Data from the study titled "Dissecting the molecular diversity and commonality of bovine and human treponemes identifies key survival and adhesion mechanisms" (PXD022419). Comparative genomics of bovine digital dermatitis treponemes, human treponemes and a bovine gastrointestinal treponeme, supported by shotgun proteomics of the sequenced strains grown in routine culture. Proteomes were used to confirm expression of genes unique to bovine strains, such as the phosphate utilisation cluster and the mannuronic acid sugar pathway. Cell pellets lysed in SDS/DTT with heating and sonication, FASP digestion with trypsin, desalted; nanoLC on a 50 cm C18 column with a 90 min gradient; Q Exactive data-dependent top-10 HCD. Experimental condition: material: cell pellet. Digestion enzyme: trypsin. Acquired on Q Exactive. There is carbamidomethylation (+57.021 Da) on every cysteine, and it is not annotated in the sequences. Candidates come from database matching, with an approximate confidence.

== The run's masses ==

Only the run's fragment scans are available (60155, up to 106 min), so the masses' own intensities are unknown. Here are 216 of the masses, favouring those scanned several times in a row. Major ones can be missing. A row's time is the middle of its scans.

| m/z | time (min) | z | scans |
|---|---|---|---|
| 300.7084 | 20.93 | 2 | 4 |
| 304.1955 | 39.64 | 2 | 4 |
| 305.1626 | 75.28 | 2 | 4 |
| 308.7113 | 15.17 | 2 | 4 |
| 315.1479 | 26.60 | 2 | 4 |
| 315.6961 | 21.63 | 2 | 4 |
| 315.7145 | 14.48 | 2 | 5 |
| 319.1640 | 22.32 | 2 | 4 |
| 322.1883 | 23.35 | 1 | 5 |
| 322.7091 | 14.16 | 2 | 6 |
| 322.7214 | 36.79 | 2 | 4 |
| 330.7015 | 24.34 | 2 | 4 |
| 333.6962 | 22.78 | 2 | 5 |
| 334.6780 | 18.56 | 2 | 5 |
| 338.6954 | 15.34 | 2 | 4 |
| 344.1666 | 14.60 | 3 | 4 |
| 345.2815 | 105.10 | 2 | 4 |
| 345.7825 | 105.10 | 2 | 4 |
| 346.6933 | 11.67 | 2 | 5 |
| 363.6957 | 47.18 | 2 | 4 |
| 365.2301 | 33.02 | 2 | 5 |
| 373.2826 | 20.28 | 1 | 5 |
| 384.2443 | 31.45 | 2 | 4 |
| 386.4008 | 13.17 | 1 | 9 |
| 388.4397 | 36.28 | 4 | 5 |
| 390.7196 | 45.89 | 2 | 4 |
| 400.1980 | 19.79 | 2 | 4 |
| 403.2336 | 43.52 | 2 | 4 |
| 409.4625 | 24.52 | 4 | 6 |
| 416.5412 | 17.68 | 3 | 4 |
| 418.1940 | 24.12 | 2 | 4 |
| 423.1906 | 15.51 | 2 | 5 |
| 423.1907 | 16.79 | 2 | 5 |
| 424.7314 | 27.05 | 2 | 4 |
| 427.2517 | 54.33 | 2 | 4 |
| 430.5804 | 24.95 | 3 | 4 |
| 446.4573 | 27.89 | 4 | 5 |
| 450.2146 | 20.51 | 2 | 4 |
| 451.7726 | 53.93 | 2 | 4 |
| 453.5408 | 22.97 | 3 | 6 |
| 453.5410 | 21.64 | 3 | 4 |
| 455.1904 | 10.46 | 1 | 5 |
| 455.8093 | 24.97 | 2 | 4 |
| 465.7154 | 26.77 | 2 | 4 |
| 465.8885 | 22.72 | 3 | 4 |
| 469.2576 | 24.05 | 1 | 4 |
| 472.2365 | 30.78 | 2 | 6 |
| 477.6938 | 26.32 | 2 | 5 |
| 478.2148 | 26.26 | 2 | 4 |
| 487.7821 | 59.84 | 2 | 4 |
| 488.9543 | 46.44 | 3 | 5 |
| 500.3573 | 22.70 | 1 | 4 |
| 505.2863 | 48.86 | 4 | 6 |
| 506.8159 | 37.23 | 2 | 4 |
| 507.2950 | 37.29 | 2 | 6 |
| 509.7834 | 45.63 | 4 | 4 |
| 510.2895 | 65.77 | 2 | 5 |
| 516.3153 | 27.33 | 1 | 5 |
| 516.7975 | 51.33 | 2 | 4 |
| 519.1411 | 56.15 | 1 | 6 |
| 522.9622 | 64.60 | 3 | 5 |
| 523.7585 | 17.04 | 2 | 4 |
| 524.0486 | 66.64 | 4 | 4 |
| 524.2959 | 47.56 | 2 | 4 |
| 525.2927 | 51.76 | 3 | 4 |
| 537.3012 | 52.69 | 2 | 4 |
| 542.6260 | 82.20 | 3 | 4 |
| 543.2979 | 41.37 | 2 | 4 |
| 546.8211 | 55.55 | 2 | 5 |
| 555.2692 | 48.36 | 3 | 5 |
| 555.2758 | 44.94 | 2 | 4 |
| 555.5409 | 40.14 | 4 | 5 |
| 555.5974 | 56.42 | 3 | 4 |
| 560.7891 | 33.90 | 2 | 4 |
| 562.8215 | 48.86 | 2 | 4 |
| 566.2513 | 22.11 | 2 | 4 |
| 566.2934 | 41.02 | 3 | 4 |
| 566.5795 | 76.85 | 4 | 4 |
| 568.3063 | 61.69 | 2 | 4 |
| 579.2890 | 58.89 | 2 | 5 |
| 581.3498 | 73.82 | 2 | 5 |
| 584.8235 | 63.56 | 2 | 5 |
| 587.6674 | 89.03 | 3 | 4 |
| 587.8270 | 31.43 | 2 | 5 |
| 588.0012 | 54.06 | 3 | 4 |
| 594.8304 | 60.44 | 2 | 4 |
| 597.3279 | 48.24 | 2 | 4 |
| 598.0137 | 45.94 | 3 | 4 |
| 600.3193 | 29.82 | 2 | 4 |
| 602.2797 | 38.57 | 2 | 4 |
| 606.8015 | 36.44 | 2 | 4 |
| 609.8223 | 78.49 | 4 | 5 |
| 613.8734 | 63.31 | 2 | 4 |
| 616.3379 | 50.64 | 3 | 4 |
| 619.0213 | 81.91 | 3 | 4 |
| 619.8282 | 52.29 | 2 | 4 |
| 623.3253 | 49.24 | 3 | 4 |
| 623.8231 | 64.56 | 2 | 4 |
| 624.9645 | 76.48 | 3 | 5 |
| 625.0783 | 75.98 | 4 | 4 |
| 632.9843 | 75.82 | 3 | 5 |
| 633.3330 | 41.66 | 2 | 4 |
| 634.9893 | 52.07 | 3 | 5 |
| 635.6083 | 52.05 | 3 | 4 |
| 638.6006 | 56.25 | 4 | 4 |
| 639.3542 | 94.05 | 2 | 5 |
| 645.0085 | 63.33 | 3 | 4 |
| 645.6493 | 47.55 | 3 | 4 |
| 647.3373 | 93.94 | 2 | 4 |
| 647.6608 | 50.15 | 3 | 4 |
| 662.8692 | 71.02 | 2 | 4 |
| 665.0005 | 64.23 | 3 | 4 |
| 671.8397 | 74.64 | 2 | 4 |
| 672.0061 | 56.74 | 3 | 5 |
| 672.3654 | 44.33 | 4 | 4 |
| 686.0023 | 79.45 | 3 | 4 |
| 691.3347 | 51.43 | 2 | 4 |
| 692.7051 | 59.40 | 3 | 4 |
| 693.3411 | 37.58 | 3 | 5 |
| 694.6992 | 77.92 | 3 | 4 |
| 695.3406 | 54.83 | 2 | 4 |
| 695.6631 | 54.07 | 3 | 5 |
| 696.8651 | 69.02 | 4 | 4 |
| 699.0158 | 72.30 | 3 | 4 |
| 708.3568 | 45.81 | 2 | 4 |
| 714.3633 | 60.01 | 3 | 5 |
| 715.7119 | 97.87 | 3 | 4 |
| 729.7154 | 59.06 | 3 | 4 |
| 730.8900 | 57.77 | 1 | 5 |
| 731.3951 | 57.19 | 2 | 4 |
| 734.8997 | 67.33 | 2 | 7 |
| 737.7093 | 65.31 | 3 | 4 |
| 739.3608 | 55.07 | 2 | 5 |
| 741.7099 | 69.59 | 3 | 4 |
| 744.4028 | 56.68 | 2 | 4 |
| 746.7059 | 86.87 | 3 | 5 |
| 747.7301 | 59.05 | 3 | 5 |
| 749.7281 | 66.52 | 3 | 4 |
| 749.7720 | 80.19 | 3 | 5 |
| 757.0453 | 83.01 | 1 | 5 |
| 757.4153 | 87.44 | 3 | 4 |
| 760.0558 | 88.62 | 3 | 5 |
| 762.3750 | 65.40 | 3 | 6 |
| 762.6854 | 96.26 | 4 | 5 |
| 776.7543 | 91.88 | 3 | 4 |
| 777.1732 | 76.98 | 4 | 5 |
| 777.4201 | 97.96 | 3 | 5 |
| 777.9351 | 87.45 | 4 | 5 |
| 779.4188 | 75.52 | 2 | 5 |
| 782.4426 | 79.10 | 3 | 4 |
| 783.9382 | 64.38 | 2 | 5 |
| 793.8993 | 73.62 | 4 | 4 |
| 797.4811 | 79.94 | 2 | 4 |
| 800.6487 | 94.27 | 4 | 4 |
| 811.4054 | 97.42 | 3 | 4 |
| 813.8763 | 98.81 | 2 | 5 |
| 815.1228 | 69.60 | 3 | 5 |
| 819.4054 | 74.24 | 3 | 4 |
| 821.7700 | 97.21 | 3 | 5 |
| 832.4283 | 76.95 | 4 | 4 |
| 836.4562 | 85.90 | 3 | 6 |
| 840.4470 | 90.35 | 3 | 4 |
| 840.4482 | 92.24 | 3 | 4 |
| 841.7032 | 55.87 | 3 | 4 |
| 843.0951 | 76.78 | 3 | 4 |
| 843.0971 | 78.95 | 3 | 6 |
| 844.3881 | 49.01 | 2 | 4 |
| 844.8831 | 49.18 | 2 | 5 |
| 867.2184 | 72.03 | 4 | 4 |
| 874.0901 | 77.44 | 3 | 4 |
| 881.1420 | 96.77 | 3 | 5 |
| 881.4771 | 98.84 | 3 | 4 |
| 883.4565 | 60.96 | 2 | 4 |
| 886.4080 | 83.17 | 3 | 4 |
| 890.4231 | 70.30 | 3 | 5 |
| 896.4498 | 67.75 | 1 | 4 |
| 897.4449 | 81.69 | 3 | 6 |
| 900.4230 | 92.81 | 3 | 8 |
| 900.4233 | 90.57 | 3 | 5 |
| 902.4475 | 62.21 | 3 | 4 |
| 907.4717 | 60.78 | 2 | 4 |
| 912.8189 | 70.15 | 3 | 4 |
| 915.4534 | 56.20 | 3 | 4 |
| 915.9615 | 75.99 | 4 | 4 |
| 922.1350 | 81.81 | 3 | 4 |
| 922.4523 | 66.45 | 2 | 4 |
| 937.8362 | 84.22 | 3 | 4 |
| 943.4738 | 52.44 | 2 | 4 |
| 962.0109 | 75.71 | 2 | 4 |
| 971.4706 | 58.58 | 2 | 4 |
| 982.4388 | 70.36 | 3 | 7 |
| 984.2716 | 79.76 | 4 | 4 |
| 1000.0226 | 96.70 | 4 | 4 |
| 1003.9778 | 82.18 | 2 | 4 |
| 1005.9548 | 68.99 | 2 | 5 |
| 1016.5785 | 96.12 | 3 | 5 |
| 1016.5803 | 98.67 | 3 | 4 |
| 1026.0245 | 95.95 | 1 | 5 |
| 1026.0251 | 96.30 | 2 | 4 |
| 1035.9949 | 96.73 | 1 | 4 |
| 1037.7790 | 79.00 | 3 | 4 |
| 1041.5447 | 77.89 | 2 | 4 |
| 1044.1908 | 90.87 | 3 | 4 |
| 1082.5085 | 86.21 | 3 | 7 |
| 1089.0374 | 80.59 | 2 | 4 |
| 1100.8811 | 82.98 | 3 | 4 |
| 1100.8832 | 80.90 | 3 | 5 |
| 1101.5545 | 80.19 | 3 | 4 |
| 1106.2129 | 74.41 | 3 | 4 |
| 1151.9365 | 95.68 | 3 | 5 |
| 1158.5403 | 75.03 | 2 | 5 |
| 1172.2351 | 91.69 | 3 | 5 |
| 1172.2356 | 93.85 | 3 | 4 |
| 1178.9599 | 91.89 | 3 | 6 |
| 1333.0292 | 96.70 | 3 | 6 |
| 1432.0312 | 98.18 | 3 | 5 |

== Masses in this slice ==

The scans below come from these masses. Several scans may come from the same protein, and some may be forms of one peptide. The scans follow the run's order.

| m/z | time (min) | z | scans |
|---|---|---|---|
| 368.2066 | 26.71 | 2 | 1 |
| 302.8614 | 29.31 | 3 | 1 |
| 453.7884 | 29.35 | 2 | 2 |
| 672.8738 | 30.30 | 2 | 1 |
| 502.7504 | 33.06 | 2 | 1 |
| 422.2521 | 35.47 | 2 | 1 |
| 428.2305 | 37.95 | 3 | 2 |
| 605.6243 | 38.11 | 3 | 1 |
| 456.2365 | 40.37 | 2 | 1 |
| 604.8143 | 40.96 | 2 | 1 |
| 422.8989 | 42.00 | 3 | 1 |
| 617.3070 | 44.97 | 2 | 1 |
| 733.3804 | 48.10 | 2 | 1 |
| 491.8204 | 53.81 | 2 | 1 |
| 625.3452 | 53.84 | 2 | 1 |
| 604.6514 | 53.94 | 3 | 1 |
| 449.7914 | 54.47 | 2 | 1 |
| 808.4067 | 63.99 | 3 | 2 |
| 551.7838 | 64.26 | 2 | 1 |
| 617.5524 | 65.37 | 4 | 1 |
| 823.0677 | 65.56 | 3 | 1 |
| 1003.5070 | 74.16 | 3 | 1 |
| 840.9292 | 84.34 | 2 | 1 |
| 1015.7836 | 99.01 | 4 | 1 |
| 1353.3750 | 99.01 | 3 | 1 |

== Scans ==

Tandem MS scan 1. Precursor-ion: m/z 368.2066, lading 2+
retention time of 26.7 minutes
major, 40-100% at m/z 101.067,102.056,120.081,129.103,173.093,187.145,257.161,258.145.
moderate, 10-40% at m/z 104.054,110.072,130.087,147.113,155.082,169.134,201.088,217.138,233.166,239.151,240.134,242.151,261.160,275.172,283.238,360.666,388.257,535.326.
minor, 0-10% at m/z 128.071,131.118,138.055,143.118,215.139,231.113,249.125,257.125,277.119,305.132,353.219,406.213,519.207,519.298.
Putative peptide: not identified

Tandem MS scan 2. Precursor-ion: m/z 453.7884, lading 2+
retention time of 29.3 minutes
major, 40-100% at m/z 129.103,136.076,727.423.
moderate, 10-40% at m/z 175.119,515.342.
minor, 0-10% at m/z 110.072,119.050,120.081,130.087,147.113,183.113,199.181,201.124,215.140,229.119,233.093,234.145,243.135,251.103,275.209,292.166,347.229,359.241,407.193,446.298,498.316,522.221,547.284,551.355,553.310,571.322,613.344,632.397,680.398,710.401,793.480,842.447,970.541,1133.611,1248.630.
Putative peptide: IIELYKK
Posterior probability: 99%
From: FprA family A-type flavoprotein (FUT82_10555, A0AAE6IUG6, Treponema phagedenis)
Fragment annotation: 129.103 y1-H2O; 130.087 y1-NH3; 136.076 imm. Y; 147.113 y1; 199.181 a2; 275.209 y2; 551.355 y4; 680.398 y5; 793.480 y6
Another precursor seems to contribute: IDYKDPDALRR, 3+, precursor 454.58. Ions: 175.119 y1; 229.119 b2; 515.342 y4; 727.423 y6; 842.447 y7; 970.541 y8; 1133.611 y9; 1248.630 y10

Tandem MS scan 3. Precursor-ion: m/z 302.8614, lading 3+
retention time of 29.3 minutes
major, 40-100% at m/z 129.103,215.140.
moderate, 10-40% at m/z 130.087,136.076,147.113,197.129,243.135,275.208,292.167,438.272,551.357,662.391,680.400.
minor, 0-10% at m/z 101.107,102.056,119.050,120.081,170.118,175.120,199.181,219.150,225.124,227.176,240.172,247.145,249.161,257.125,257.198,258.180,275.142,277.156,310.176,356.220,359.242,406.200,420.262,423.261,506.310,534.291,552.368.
The same neutral mass as scan 2, in a different charge state and at about the same time. The peaks in common include that scan's y1, y2, y4 and y5.
Putative peptide: IIELYKK
Posterior probability: 99%
From: FprA family A-type flavoprotein (FUT82_10555, A0AAE6IUG6, Treponema phagedenis)
Fragment annotation: 101.107 imm. K; 102.056 imm. E; 129.103 y1-H2O; 130.087 y1-NH3; 136.076 imm. Y; 147.113 y1; 199.181 a2; 215.140 int. IE-CO; 225.124 int. IE-H2O; 227.176 b2; 243.135 int. IE; 249.161 int. LY-CO; 257.198 y2-H2O; 258.180 y2-NH3; 275.208 y2; 277.156 int. LY; 292.167 int. YK; 356.220 b3; 406.200 int. ELY; 420.262 y3-H2O; 438.272 y3; 534.291 int. ELYK; 551.357 y4; 662.391 y5-H2O; 680.400 y5

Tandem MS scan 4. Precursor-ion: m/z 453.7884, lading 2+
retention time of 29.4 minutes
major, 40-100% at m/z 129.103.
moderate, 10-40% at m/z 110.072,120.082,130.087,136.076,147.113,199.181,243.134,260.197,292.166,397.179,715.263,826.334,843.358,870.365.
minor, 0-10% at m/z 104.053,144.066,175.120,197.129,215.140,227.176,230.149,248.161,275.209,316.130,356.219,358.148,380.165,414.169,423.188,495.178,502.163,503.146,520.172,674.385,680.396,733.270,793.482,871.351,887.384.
The same precursor as scan 2 and at about the same time. The peaks in common include scan 2's y1, y2, y5 and y6.
Putative peptide: IIELYKK
Posterior probability: 99%
From: FprA family A-type flavoprotein (FUT82_10555, A0AAE6IUG6, Treponema phagedenis)
Fragment annotation: 129.103 y1-H2O; 130.087 y1-NH3; 136.076 imm. Y; 147.113 y1; 199.181 a2; 227.176 b2; 275.209 y2; 356.219 b3; 680.396 y5; 793.482 y6

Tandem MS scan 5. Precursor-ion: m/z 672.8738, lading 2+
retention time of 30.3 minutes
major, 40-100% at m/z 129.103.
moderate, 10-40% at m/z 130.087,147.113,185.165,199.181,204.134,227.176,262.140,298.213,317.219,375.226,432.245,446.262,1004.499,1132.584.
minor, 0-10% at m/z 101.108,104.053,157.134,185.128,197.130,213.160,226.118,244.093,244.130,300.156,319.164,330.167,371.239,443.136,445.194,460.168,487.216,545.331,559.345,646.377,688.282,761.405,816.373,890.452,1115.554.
Putative peptide: IVKNEDTLDLGK
Posterior probability: 99%
From: FprA family A-type flavoprotein (FUT82_10555, A0AAE6IUG6, Treponema phagedenis)
Fragment annotation: 101.108 imm. K; 129.103 y1-H2O; 130.087 y1-NH3; 147.113 y1; 185.165 a2; 204.134 y2; 213.160 b2; 317.219 y3; 330.167 int. DTL; 432.245 y4; 445.194 int. DTLD; 460.168 int. NEDT; 487.216 int. KNED; 545.331 y5; 646.377 y6; 761.405 y7; 890.452 y8; 1004.499 y9; 1115.554 y10-NH3; 1132.584 y10

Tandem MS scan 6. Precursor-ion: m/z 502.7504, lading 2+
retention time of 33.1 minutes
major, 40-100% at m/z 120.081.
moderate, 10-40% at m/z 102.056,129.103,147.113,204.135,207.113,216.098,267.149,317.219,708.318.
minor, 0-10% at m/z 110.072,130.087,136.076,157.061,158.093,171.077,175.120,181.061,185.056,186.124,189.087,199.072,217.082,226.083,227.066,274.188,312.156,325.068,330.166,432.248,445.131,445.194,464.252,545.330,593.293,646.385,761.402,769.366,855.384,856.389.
Compared with scan 5, this peptide measures about 340.25 Da lighter. The peaks in common include that scan's y1, y2, y3, y4, y5, y6 and y7.
Putative peptide: NEDTLDLGK
Posterior probability: 99%
From: FprA family A-type flavoprotein (FUT82_10555, A0AAE6IUG6, Treponema phagedenis)
Fragment annotation: 102.056 imm. E; 129.103 y1-H2O; 130.087 y1-NH3; 147.113 y1; 186.124 y2-H2O; 204.135 y2; 216.098 a2; 226.083 b2-H2O; 227.066 b2-NH3; 312.156 int. DTL-H2O; 317.219 y3; 330.166 int. DTL; 432.248 y4; 445.194 int. DTLD; 545.330 y5; 646.385 y6; 761.402 y7

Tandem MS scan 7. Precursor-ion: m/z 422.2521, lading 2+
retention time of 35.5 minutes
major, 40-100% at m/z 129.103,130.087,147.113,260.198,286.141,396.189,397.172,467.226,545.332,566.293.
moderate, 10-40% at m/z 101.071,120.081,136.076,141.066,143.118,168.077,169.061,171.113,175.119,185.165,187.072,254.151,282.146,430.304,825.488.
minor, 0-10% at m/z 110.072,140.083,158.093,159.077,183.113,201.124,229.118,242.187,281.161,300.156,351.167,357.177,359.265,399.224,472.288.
Putative peptide: QGIDAVIK
Posterior probability: 98%
From: FprA family A-type flavoprotein (FUT82_10555, A0AAE6IUG6, Treponema phagedenis)
Fragment annotation: 101.071 a1; 129.103 y1-H2O; 130.087 y1-NH3; 143.118 int. GI-CO; 147.113 y1; 158.093 a2; 159.077 int. DA-CO; 168.077 b2-H2O; 169.061 b2-NH3; 171.113 int. GI; 187.072 int. DA; 201.124 int. ID-CO; 229.118 int. ID; 242.187 y2-H2O; 260.198 y2; 281.161 b3-H2O; 282.146 b3-NH3; 286.141 int. GID; 300.156 int. IDA; 357.177 int. GIDA; 359.265 y3; 396.189 b4-H2O; 397.172 b4-NH3; 399.224 int. IDAV; 430.304 y4; 467.226 b5-H2O; 545.332 y5; 566.293 b6-H2O

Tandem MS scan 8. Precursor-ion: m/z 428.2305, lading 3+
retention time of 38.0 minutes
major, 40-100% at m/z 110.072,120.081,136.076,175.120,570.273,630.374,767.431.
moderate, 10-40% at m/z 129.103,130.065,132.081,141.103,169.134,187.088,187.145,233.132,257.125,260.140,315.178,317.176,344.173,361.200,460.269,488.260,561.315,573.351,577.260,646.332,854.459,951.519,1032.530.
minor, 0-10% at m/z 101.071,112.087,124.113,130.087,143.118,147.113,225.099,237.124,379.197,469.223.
Putative peptide: M[Oxidation]IAPSHGIVWR
Posterior probability: 99%
From: FprA family A-type flavoprotein (FUT82_10555, A0AAE6IUG6, Treponema phagedenis)
Fragment annotation: 110.072 imm. H; 112.087 imm. R-NH3; 175.120 y1; 225.099 int. SH; 233.132 a2; 344.173 y2-NH3; 361.200 y2; 460.269 y3; 573.351 y4; 630.374 y5; 646.332 b7-CH4SO; 767.431 y6; 854.459 y7; 951.519 y8

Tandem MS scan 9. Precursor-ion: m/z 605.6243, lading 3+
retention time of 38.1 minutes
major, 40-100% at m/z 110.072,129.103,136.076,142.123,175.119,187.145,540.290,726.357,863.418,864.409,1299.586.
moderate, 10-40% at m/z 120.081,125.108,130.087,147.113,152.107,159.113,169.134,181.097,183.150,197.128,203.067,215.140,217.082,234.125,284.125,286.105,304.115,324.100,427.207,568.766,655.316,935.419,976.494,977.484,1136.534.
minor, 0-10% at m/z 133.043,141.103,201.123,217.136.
Putative peptide: LTDSVYCIHADIHDR
Posterior probability: 99%
From: FprA family A-type flavoprotein (FUT82_10555, A0AAE6IUG6, Treponema phagedenis)
Fragment annotation: 110.072 imm. H; 133.043 imm. C(cam); 136.076 imm. Y; 175.119 y1; 187.145 a2; 197.128 b2-H2O; 203.067 int. DS; 215.140 b2; 217.082 int. TD; 286.105 int. TDS-H2O; 304.115 int. TDS; 324.100 int. YC; 427.207 y3; 540.290 y4; 568.766 y9++; 655.316 y5; 726.357 y6; 863.418 y7; 976.494 y8; 1136.534 y9; 1299.586 y10

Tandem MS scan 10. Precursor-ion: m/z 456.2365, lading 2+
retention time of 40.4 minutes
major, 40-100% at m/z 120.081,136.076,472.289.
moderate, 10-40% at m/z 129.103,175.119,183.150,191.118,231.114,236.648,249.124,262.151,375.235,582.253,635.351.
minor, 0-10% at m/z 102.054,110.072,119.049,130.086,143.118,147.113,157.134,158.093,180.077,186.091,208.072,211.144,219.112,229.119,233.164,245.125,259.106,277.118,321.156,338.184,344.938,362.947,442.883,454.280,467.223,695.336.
Putative peptide: EFYPISR
Posterior probability: 99%
From: 5-formyltetrahydrofolate cyclo-ligase (FUT82_08360, A0A0B7GVG8, Treponema phagedenis)
Fragment annotation: 102.054 a1; 120.081 imm. F; 136.076 imm. Y; 158.093 y1-NH3; 175.119 y1; 183.150 int. PI-CO; 211.144 int. PI; 236.648 y4++; 245.125 y2-NH3; 249.124 a2; 259.106 b2-H2O; 262.151 y2; 277.118 b2; 375.235 y3; 454.280 y4-H2O; 472.289 y4; 635.351 y5

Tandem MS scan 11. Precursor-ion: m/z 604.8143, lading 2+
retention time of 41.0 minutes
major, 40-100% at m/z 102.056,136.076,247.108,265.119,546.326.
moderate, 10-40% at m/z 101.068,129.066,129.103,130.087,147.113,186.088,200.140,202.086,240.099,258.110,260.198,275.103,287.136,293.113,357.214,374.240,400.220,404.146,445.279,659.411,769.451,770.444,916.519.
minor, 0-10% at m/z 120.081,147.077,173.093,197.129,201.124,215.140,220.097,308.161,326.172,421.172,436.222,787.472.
Putative peptide: EYEQLTANLK
Posterior probability: 99%
From: FprA family A-type flavoprotein (FUT82_10555, A0AAE6IUG6, Treponema phagedenis)
Fragment annotation: 102.056 a1; 129.103 y1-H2O; 130.087 y1-NH3; 136.076 imm. Y; 147.113 y1; 173.093 int. TA; 186.088 int. AN; 197.129 int. LT-H2O; 215.140 int. LT; 240.099 int. EQ-H2O; 258.110 int. EQ; 260.198 y2; 265.119 a2; 275.103 b2-H2O; 287.136 int. TAN; 293.113 b2; 357.214 y3-NH3; 374.240 y3; 400.220 int. LTAN; 404.146 b3-H2O; 421.172 int. YEQ; 445.279 y4; 546.326 y5; 659.411 y6; 770.444 y7-NH3; 787.472 y7; 916.519 y8

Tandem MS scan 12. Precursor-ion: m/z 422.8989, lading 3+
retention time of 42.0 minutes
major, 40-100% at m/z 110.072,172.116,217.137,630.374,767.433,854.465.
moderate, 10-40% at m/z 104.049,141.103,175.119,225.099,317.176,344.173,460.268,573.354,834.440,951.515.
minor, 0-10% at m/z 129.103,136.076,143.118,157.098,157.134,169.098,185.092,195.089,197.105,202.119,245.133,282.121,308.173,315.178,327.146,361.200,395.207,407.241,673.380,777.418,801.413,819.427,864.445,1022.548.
Relative to scan 8, the neutral mass is about 15.99 Da lighter. Recurring here: that scan's y1, y2, y3, y4, y5, y6, y7 and y8.
Putative peptide: MIAPSHGIVWR
Posterior probability: 99%
From: FprA family A-type flavoprotein (FUT82_10555, A0AAE6IUG6, Treponema phagedenis)
Fragment annotation: 110.072 imm. H; 141.103 int. AP-CO; 157.098 int. PS-CO; 169.098 int. AP; 175.119 y1; 185.092 int. PS; 195.089 int. HG; 197.105 int. SH-CO; 217.137 a2; 225.099 int. SH; 245.133 b2; 282.121 int. SHG; 308.173 int. HGI; 344.173 y2-NH3; 361.200 y2; 395.207 int. SHGI; 407.241 int. HGIV; 460.268 y3; 573.354 y4; 630.374 y5; 767.433 y6; 854.465 y7; 951.515 y8; 1022.548 y9

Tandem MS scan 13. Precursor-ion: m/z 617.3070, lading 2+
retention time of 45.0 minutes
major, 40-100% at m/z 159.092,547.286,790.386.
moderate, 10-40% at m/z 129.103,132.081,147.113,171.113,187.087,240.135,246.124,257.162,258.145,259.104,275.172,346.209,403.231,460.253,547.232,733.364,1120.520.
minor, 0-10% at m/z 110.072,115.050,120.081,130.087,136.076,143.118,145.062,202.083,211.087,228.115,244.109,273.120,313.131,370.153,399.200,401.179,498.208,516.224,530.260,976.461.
Putative peptide: IGSWGWSGGAQK
Posterior probability: 99%
From: FprA family A-type flavoprotein (FUT82_10555, A0AAE6IUG6, Treponema phagedenis)
Fragment annotation: 115.050 int. GG; 129.103 y1-H2O; 130.087 y1-NH3; 143.118 a2; 145.062 int. GS; 147.113 y1; 159.092 imm. W; 171.113 b2; 202.083 int. SGG; 240.135 b3-H2O; 244.109 int. WG; 257.162 y2-H2O; 258.145 b3; 273.120 int. SGGA; 275.172 y2; 346.209 y3; 403.231 y4; 460.253 y5; 530.260 y6-NH3; 547.286 y6; 733.364 y7; 790.386 y8; 976.461 y9; 1120.520 y11

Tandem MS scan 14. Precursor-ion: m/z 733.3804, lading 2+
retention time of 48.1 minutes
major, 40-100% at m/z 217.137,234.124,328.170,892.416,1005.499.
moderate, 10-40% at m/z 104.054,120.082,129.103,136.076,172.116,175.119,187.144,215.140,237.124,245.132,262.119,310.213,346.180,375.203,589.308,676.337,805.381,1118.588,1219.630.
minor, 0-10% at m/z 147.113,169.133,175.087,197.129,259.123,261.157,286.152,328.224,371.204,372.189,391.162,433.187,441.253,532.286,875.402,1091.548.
Putative peptide: NFIAQNEFIQNK
Posterior probability: 90%
From: 5-formyltetrahydrofolate cyclo-ligase (FUT82_08360, A0A0B7GVG8, Treponema phagedenis)
Fragment annotation: 120.082 imm. F; 129.103 y1-H2O; 147.113 y1; 234.124 a2; 261.157 y2; 262.119 b2; 371.204 y3-H2O; 372.189 y3-NH3; 375.203 b3; 1091.548 y9
Another precursor seems to contribute: MLTLLSESGGTAQR, 2+, precursor 732.38. Ions: 175.119 y1; 245.132 b2; 346.180 b3; 532.286 y5; 589.308 y6; 676.337 y7; 805.381 y8; 892.416 y9; 1005.499 y10; 1118.588 y11; 1219.630 y12

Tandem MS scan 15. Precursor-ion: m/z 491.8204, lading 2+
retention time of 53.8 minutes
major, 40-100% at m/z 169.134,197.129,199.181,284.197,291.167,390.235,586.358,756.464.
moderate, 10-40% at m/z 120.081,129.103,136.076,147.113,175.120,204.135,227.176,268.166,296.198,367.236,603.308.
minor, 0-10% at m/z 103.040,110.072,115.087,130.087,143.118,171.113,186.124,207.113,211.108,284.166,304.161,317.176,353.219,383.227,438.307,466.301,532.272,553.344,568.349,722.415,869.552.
Putative peptide: ILGLPVVSGK
Posterior probability: 99%
From: 5-formyltetrahydrofolate cyclo-ligase (FUT82_08360, A0A0B7GVG8, Treponema phagedenis)
Fragment annotation: 129.103 y1-H2O; 130.087 y1-NH3; 143.118 int. LG-CO; 147.113 y1; 169.134 int. PV-CO; 171.113 int. LG; 186.124 y2-H2O; 197.129 int. PV; 199.181 a2; 204.135 y2; 227.176 b2; 268.166 int. GLP; 284.197 b3; 291.167 y3; 296.198 int. PVV; 367.236 int. GLPV; 383.227 int. PVVS; 390.235 y4; 568.349 y6-H2O; 586.358 y6; 756.464 y8; 869.552 y9

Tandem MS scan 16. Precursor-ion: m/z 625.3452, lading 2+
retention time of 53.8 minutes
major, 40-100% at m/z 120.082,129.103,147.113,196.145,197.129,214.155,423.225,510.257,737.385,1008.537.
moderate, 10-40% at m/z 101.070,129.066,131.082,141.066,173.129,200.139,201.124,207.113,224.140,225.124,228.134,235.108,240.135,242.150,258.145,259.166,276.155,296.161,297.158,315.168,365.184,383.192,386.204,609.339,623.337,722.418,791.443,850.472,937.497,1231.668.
Putative peptide: QLASLNLSFEK
Posterior probability: 99%
From: FprA family A-type flavoprotein (FUT82_10555, A0AAE6IUG6, Treponema phagedenis)
Fragment annotation: 101.070 a1; 120.082 imm. F; 129.103 y1-H2O; 147.113 y1; 173.129 int. SL-CO; 200.139 int. LN-CO; 201.124 int. SL; 207.113 int. SF-CO; 214.155 a2; 224.140 b2-H2O; 225.124 b2-NH3; 228.134 int. LN; 235.108 int. SF; 242.150 b2; 258.145 y2-H2O; 276.155 y2; 296.161 b3-NH3; 297.158 int. SLN-H2O; 315.168 int. SLN; 383.192 b4-NH3; 386.204 int. ASLN; 423.225 y3; 510.257 y4; 609.339 b6-H2O; 623.337 y5; 722.418 b7-H2O; 737.385 y6; 850.472 y7; 937.497 y8; 1008.537 y9

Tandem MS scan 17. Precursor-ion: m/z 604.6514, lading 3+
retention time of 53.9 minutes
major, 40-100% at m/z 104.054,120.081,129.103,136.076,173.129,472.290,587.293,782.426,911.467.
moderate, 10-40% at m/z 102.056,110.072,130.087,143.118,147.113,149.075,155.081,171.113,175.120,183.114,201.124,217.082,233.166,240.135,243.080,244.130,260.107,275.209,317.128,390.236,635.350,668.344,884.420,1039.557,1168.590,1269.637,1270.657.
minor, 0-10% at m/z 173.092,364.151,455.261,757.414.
Relative to scan 10, the neutral mass is about 900.47 Da heavier. The peaks in common include scan 10's y1, y4 and y5.
Putative peptide: MQGLLTEKEFYPISR
Posterior probability: 99%
From: 5-formyltetrahydrofolate cyclo-ligase (FUT82_08360, A0A0B7GVG8, Treponema phagedenis)
Fragment annotation: 102.056 imm. E; 104.054 imm. M; 120.081 imm. F; 136.076 imm. Y; 143.118 int. GL-CO; 171.113 int. GL; 173.129 int. IS-CO; 175.120 y1; 183.114 int. IS-H2O; 201.124 int. IS; 243.080 b2-NH3; 260.107 b2; 317.128 b3; 455.261 y4-NH3; 472.290 y4; 635.350 y5; 782.426 y6; 911.467 y7; 1039.557 y8; 1168.590 y9; 1269.637 y10

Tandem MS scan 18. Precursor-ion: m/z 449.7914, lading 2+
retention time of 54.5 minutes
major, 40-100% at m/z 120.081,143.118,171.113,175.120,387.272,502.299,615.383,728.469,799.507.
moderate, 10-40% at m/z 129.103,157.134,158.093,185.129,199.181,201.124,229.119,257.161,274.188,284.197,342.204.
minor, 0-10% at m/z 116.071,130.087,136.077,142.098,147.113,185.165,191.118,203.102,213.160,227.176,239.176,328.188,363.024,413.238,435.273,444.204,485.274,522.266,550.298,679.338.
Putative peptide: VALIDIVR
Posterior probability: 99%
From: FprA family A-type flavoprotein (FUT82_10555, A0AAE6IUG6, Treponema phagedenis)
Fragment annotation: 143.118 a2; 157.134 int. AL-CO; 158.093 y1-NH3; 171.113 b2; 175.120 y1; 185.129 int. AL; 185.165 int. IV-CO; 199.181 int. LI-CO; 201.124 int. ID-CO; 213.160 int. IV; 227.176 int. LI; 229.119 int. ID; 257.161 y2-NH3; 274.188 y2; 284.197 b3; 328.188 int. DIV; 342.204 int. LID; 387.272 y3; 413.238 int. ALID; 485.274 y4-NH3; 502.299 y4; 615.383 y5; 728.469 y6; 799.507 y7

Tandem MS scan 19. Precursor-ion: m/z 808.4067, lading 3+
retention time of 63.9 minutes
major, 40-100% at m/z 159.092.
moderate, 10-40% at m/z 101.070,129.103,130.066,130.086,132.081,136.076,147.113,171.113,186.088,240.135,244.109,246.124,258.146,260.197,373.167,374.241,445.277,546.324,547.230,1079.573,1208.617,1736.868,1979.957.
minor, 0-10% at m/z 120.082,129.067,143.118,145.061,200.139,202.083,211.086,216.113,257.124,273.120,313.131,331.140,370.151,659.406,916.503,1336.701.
Relative to scan 13, the neutral mass is about 1189.60 Da heavier. Shared peaks include that scan's b2, b3 and y1. Moved by the same mass: scan 13's y6 to 1736.868 (y16 here), y8 to 1979.957 (y18 here).
Putative peptide: IGSWGWSGGAQKEYEQLTANLK
Posterior probability: 99%
From: FprA family A-type flavoprotein (FUT82_10555, A0AAE6IUG6, Treponema phagedenis)
Fragment annotation: 101.070 imm. Q; 129.067 int. GA; 129.103 y1-H2O; 130.086 y1-NH3; 136.076 imm. Y; 143.118 a2; 145.061 int. GS; 147.113 y1; 159.092 imm. W; 171.113 b2; 186.088 int. AN; 202.083 int. SGG; 216.113 int. WG-CO; 240.135 b3-H2O; 244.109 int. WG; 257.124 int. GAQ; 258.146 b3; 260.197 y2; 273.120 int. SGGA; 313.131 int. GSW-H2O; 331.140 int. GSW; 374.241 y3; 445.277 y4; 546.324 y5; 659.406 y6; 916.503 y8; 1079.573 y9; 1208.617 y10; 1336.701 y11; 1736.868 y16; 1979.957 y18

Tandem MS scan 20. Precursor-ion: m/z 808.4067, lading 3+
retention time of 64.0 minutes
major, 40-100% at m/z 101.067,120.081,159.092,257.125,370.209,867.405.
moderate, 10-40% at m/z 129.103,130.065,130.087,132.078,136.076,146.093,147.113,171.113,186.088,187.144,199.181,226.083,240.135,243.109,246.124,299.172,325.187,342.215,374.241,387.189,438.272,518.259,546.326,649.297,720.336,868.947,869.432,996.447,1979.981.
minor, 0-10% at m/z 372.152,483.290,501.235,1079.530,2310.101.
Same precursor as scan 19 and at about the same time. Recurring here: scan 19's b2, y1, y3, y5 and y18.
Putative peptide: IGSWGWSGGAQKEYEQLTANLK
Posterior probability: 90%
From: FprA family A-type flavoprotein (FUT82_10555, A0AAE6IUG6, Treponema phagedenis)
Fragment annotation: 129.103 y1-H2O; 130.087 y1-NH3; 136.076 imm. Y; 147.113 y1; 159.092 imm. W; 171.113 b2; 186.088 int. GGA; 240.135 b3-H2O; 299.172 int. ANL; 374.241 y3; 546.326 y5; 868.947 y16++; 1979.981 y18; 2310.101 y21
Another precursor seems to contribute: AGQLIFTLDSTKEQYNLANQEFAMNQEK, 4+, precursor 808.65. Ions: 257.125 b3; 370.209 b4; 483.290 b5; 518.259 y4; 649.297 y5; 720.336 y6; 867.405 y7; 996.447 y8

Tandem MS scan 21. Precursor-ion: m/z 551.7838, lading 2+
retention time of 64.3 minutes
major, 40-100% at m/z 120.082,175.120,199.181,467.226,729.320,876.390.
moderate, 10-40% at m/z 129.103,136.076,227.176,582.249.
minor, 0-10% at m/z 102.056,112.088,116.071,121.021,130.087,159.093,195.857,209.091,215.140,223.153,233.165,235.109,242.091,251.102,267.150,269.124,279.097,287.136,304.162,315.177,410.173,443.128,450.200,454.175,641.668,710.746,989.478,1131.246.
Putative peptide: LLFFDYER
Posterior probability: 99%
From: DUF2399 domain-containing protein (FUT82_14380, A0A0B7GWP6, Treponema phagedenis)
Fragment annotation: 102.056 imm. E; 112.088 imm. R-NH3; 120.082 imm. F; 136.076 imm. Y; 175.120 y1; 199.181 a2; 227.176 b2; 251.102 int. DY-CO; 279.097 int. DY; 287.136 y2-NH3; 304.162 y2; 410.173 int. FFD; 450.200 y3-NH3; 467.226 y3; 582.249 y4; 729.320 y5; 876.390 y6; 989.478 y7

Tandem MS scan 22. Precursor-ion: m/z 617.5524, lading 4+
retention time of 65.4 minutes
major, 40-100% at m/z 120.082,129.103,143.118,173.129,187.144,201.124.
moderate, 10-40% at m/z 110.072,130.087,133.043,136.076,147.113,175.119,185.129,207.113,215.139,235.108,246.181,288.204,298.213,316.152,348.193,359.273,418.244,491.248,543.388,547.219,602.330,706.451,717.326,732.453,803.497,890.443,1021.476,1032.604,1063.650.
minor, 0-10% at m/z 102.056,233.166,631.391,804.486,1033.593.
Putative peptide: IFDDLHSEKELDFFENEALR
Posterior probability: 60%
From: FprA family A-type flavoprotein (FUT82_10555, A0AAE6IUG6, Treponema phagedenis), if the peptide is right
Fragment annotation: 102.056 imm. E; 110.072 imm. H; 120.082 imm. F; 175.119 y1; 233.166 a2; 288.204 y2; 348.193 a3; 602.330 y5

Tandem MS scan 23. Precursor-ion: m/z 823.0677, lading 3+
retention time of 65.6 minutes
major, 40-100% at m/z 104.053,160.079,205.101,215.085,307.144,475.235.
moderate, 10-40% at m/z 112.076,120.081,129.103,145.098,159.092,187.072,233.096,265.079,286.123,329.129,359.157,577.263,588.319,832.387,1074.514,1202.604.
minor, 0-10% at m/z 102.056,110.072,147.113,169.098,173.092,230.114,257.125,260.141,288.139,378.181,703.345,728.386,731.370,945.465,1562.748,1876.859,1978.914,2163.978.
Putative peptide: IFDDLHSEKELDFFENEALR
Posterior probability: 60%
From: FprA family A-type flavoprotein (FUT82_10555, A0AAE6IUG6, Treponema phagedenis), if the peptide is right
Fragment annotation: 102.056 imm. E; 110.072 imm. H; 120.081 imm. F; 731.370 y6
Another precursor seems to contribute: MTAGETWESCIKEIEDLPACK, 3+, precursor 823.38. Ions: 147.113 y1; 233.096 b2; 307.144 y2; 378.181 y3; 475.235 y4; 588.319 y5; 703.345 y6; 832.387 y7; 945.465 y8; 1074.514 y9; 1202.604 y10; 1562.748 y13; 1978.914 y16

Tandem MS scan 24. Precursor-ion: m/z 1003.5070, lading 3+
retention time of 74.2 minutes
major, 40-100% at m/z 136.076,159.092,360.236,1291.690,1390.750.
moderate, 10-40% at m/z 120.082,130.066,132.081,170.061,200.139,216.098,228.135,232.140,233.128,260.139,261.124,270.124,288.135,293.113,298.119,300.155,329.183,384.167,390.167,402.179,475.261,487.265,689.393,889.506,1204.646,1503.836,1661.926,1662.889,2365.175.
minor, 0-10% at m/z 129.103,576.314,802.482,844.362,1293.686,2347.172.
Putative peptide: WTNIEPYEWQGTLVSSDLSILTDKGR
Posterior probability: 99%
From: FprA family A-type flavoprotein (FUT82_10555, A0AAE6IUG6, Treponema phagedenis)
Fragment annotation: 136.076 imm. Y; 159.092 imm. W; 200.139 int. NI-CO; 216.098 int. TN; 228.135 int. NI; 232.140 y2; 233.128 int. PY-CO; 260.139 a2; 261.124 int. PY; 270.124 b2-H2O; 288.135 b2; 293.113 int. YE; 329.183 int. TNI; 360.236 y3; 384.167 b3-H2O; 390.167 int. EPY; 402.179 b3; 475.261 y4; 576.314 y5; 689.393 y6; 802.482 y7; 889.506 y8; 1204.646 y11; 1291.690 y12; 1390.750 y13; 1503.836 y14; 1661.926 y16; 2347.172 y21-H2O; 2365.175 y21

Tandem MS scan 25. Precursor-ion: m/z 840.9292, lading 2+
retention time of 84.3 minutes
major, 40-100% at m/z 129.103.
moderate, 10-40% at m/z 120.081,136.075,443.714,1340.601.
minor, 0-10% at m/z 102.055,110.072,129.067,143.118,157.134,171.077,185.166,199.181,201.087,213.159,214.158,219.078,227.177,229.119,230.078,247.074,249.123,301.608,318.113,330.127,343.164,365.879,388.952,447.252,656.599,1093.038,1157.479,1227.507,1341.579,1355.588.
Putative peptide: unidentified

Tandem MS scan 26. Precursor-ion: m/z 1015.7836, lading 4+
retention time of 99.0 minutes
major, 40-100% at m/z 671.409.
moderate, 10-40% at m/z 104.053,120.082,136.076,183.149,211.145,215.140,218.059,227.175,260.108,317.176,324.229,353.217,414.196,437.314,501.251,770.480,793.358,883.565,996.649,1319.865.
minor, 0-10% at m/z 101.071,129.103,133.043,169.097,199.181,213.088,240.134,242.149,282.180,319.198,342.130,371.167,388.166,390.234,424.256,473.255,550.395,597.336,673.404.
Putative peptide: GCLGIYEPDESCPSLFSADINAIQTPLLILVPALAATK at M+2
Posterior probability: 85%
From: 5-formyltetrahydrofolate cyclo-ligase (FUT82_08360, A0A0B7GVG8, Treponema phagedenis)
Fragment annotation: 101.071 imm. Q; 120.082 imm. F; 129.103 y1-H2O; 133.043 imm. C(cam); 136.076 imm. Y; 169.097 int. PA; 183.149 int. PL-CO; 199.181 int. LL-CO; 211.145 int. PL; 213.088 int. PD; 218.059 b2; 227.175 int. LL; 242.149 int. IQ; 282.180 int. PAL; 319.198 y3; 324.229 int. PLL; 342.130 int. EPD; 353.217 int. PALA; 388.166 b4; 390.234 y4; 424.256 int. PALAA; 437.314 int. PLLI; 473.255 a5; 501.251 b5; 550.395 int. PLLIL; 671.409 y7; 770.480 y8; 793.358 b7; 883.565 y9; 996.649 y10; 1319.865 y13

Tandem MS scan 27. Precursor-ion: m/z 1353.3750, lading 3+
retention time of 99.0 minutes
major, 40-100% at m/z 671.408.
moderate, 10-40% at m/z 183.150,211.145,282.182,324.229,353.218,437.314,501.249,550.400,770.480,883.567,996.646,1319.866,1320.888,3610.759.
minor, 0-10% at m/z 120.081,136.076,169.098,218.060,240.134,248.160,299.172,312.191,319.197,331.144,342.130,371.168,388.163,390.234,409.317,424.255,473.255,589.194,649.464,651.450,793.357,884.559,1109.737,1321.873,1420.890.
Putative peptide: GCLGIYEPDESCPSLFSADINAIQTPLLILVPALAATK
Posterior probability: 90%
From: 5-formyltetrahydrofolate cyclo-ligase (FUT82_08360, A0A0B7GVG8, Treponema phagedenis)
Fragment annotation: 120.081 imm. F; 136.076 imm. Y; 169.098 int. PA; 183.150 int. PL-CO; 211.145 int. PL; 218.060 b2; 248.160 y2; 282.182 int. PAL; 299.172 int. INA; 312.191 int. TPL; 319.197 y3; 324.229 int. PLL; 331.144 b3; 342.130 int. EPD; 353.218 int. PALA; 388.163 b4; 390.234 y4; 424.255 int. PALAA; 437.314 int. PLLI; 473.255 a5; 501.249 b5; 550.400 int. PLLIL; 589.194 int. PDESC; 649.464 int. PLLILV; 671.408 y7; 770.480 y8; 793.357 b7; 883.567 y9; 996.646 y10; 1109.737 y11; 1319.866 y13

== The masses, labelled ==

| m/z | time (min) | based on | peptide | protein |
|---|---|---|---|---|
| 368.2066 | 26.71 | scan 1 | unassigned | - |
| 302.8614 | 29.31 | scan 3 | IIELYKK | FprA family A-type flavoprotein (A0AAE6IUG6) |
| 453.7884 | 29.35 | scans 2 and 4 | IIELYKK | FprA family A-type flavoprotein (A0AAE6IUG6) |
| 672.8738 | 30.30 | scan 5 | IVKNEDTLDLGK | FprA family A-type flavoprotein (A0AAE6IUG6) |
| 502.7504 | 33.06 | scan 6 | NEDTLDLGK | FprA family A-type flavoprotein (A0AAE6IUG6) |
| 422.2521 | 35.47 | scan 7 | QGIDAVIK | FprA family A-type flavoprotein (A0AAE6IUG6) |
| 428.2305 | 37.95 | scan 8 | M[Oxidation]IAPSHGIVWR | FprA family A-type flavoprotein (A0AAE6IUG6) |
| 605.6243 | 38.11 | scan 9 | LTDSVYCIHADIHDR | FprA family A-type flavoprotein (A0AAE6IUG6) |
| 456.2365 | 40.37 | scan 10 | EFYPISR | 5-formyltetrahydrofolate cyclo-ligase (A0A0B7GVG8) |
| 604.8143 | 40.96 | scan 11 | EYEQLTANLK | FprA family A-type flavoprotein (A0AAE6IUG6) |
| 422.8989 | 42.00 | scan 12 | MIAPSHGIVWR | FprA family A-type flavoprotein (A0AAE6IUG6) |
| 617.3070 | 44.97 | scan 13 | IGSWGWSGGAQK | FprA family A-type flavoprotein (A0AAE6IUG6) |
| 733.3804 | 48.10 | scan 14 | NFIAQNEFIQNK | 5-formyltetrahydrofolate cyclo-ligase (A0A0B7GVG8) |
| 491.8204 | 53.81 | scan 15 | ILGLPVVSGK | 5-formyltetrahydrofolate cyclo-ligase (A0A0B7GVG8) |
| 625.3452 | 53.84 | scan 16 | QLASLNLSFEK | FprA family A-type flavoprotein (A0AAE6IUG6) |
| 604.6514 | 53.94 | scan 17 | MQGLLTEKEFYPISR | 5-formyltetrahydrofolate cyclo-ligase (A0A0B7GVG8) |
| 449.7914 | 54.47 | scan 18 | VALIDIVR | FprA family A-type flavoprotein (A0AAE6IUG6) |
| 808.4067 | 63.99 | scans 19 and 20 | IGSWGWSGGAQKEYEQLTANLK | FprA family A-type flavoprotein (A0AAE6IUG6) |
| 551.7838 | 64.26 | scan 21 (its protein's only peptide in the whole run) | LLFFDYER | DUF2399 domain-containing protein (A0A0B7GWP6) (rests on one peptide) |
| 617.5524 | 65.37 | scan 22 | IFDDLHSEKELDFFENEALR (uncertain) | FprA family A-type flavoprotein (A0AAE6IUG6), if the peptide is right |
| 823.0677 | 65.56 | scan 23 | IFDDLHSEKELDFFENEALR (uncertain) | FprA family A-type flavoprotein (A0AAE6IUG6), if the peptide is right |
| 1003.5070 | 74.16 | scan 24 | WTNIEPYEWQGTLVSSDLSILTDKGR | FprA family A-type flavoprotein (A0AAE6IUG6) |
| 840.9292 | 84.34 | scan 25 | unassigned | - |
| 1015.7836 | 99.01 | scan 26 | GCLGIYEPDESCPSLFSADINAIQTPLLILVPALAATK at M+2 | 5-formyltetrahydrofolate cyclo-ligase (A0A0B7GVG8) |
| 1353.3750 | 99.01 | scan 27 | GCLGIYEPDESCPSLFSADINAIQTPLLILVPALAATK | 5-formyltetrahydrofolate cyclo-ligase (A0A0B7GVG8) |

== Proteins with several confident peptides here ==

- Scans 2, 3, 4, 5, 6, 7, 8, 9, 11, 12, 13, 16, 18, 19, 20 and 24: 12 peptides of FprA family A-type flavoprotein (FUT82_10555, A0AAE6IUG6, Treponema phagedenis). These scans cover residues 6-20, 46-53, 65-75, 126-137, 227-237, 243-249, 276-283 and 350-397 of its 410 residues. Scans 22 and 23 may belong here too.
- Scans 10, 14, 15, 17, 26 and 27: 5 peptides of 5-formyltetrahydrofolate cyclo-ligase (FUT82_08360, A0A0B7GVG8, Treponema phagedenis). These scans cover residues 19-30, 78-87, 110-147 and 199-213 of its 214 residues.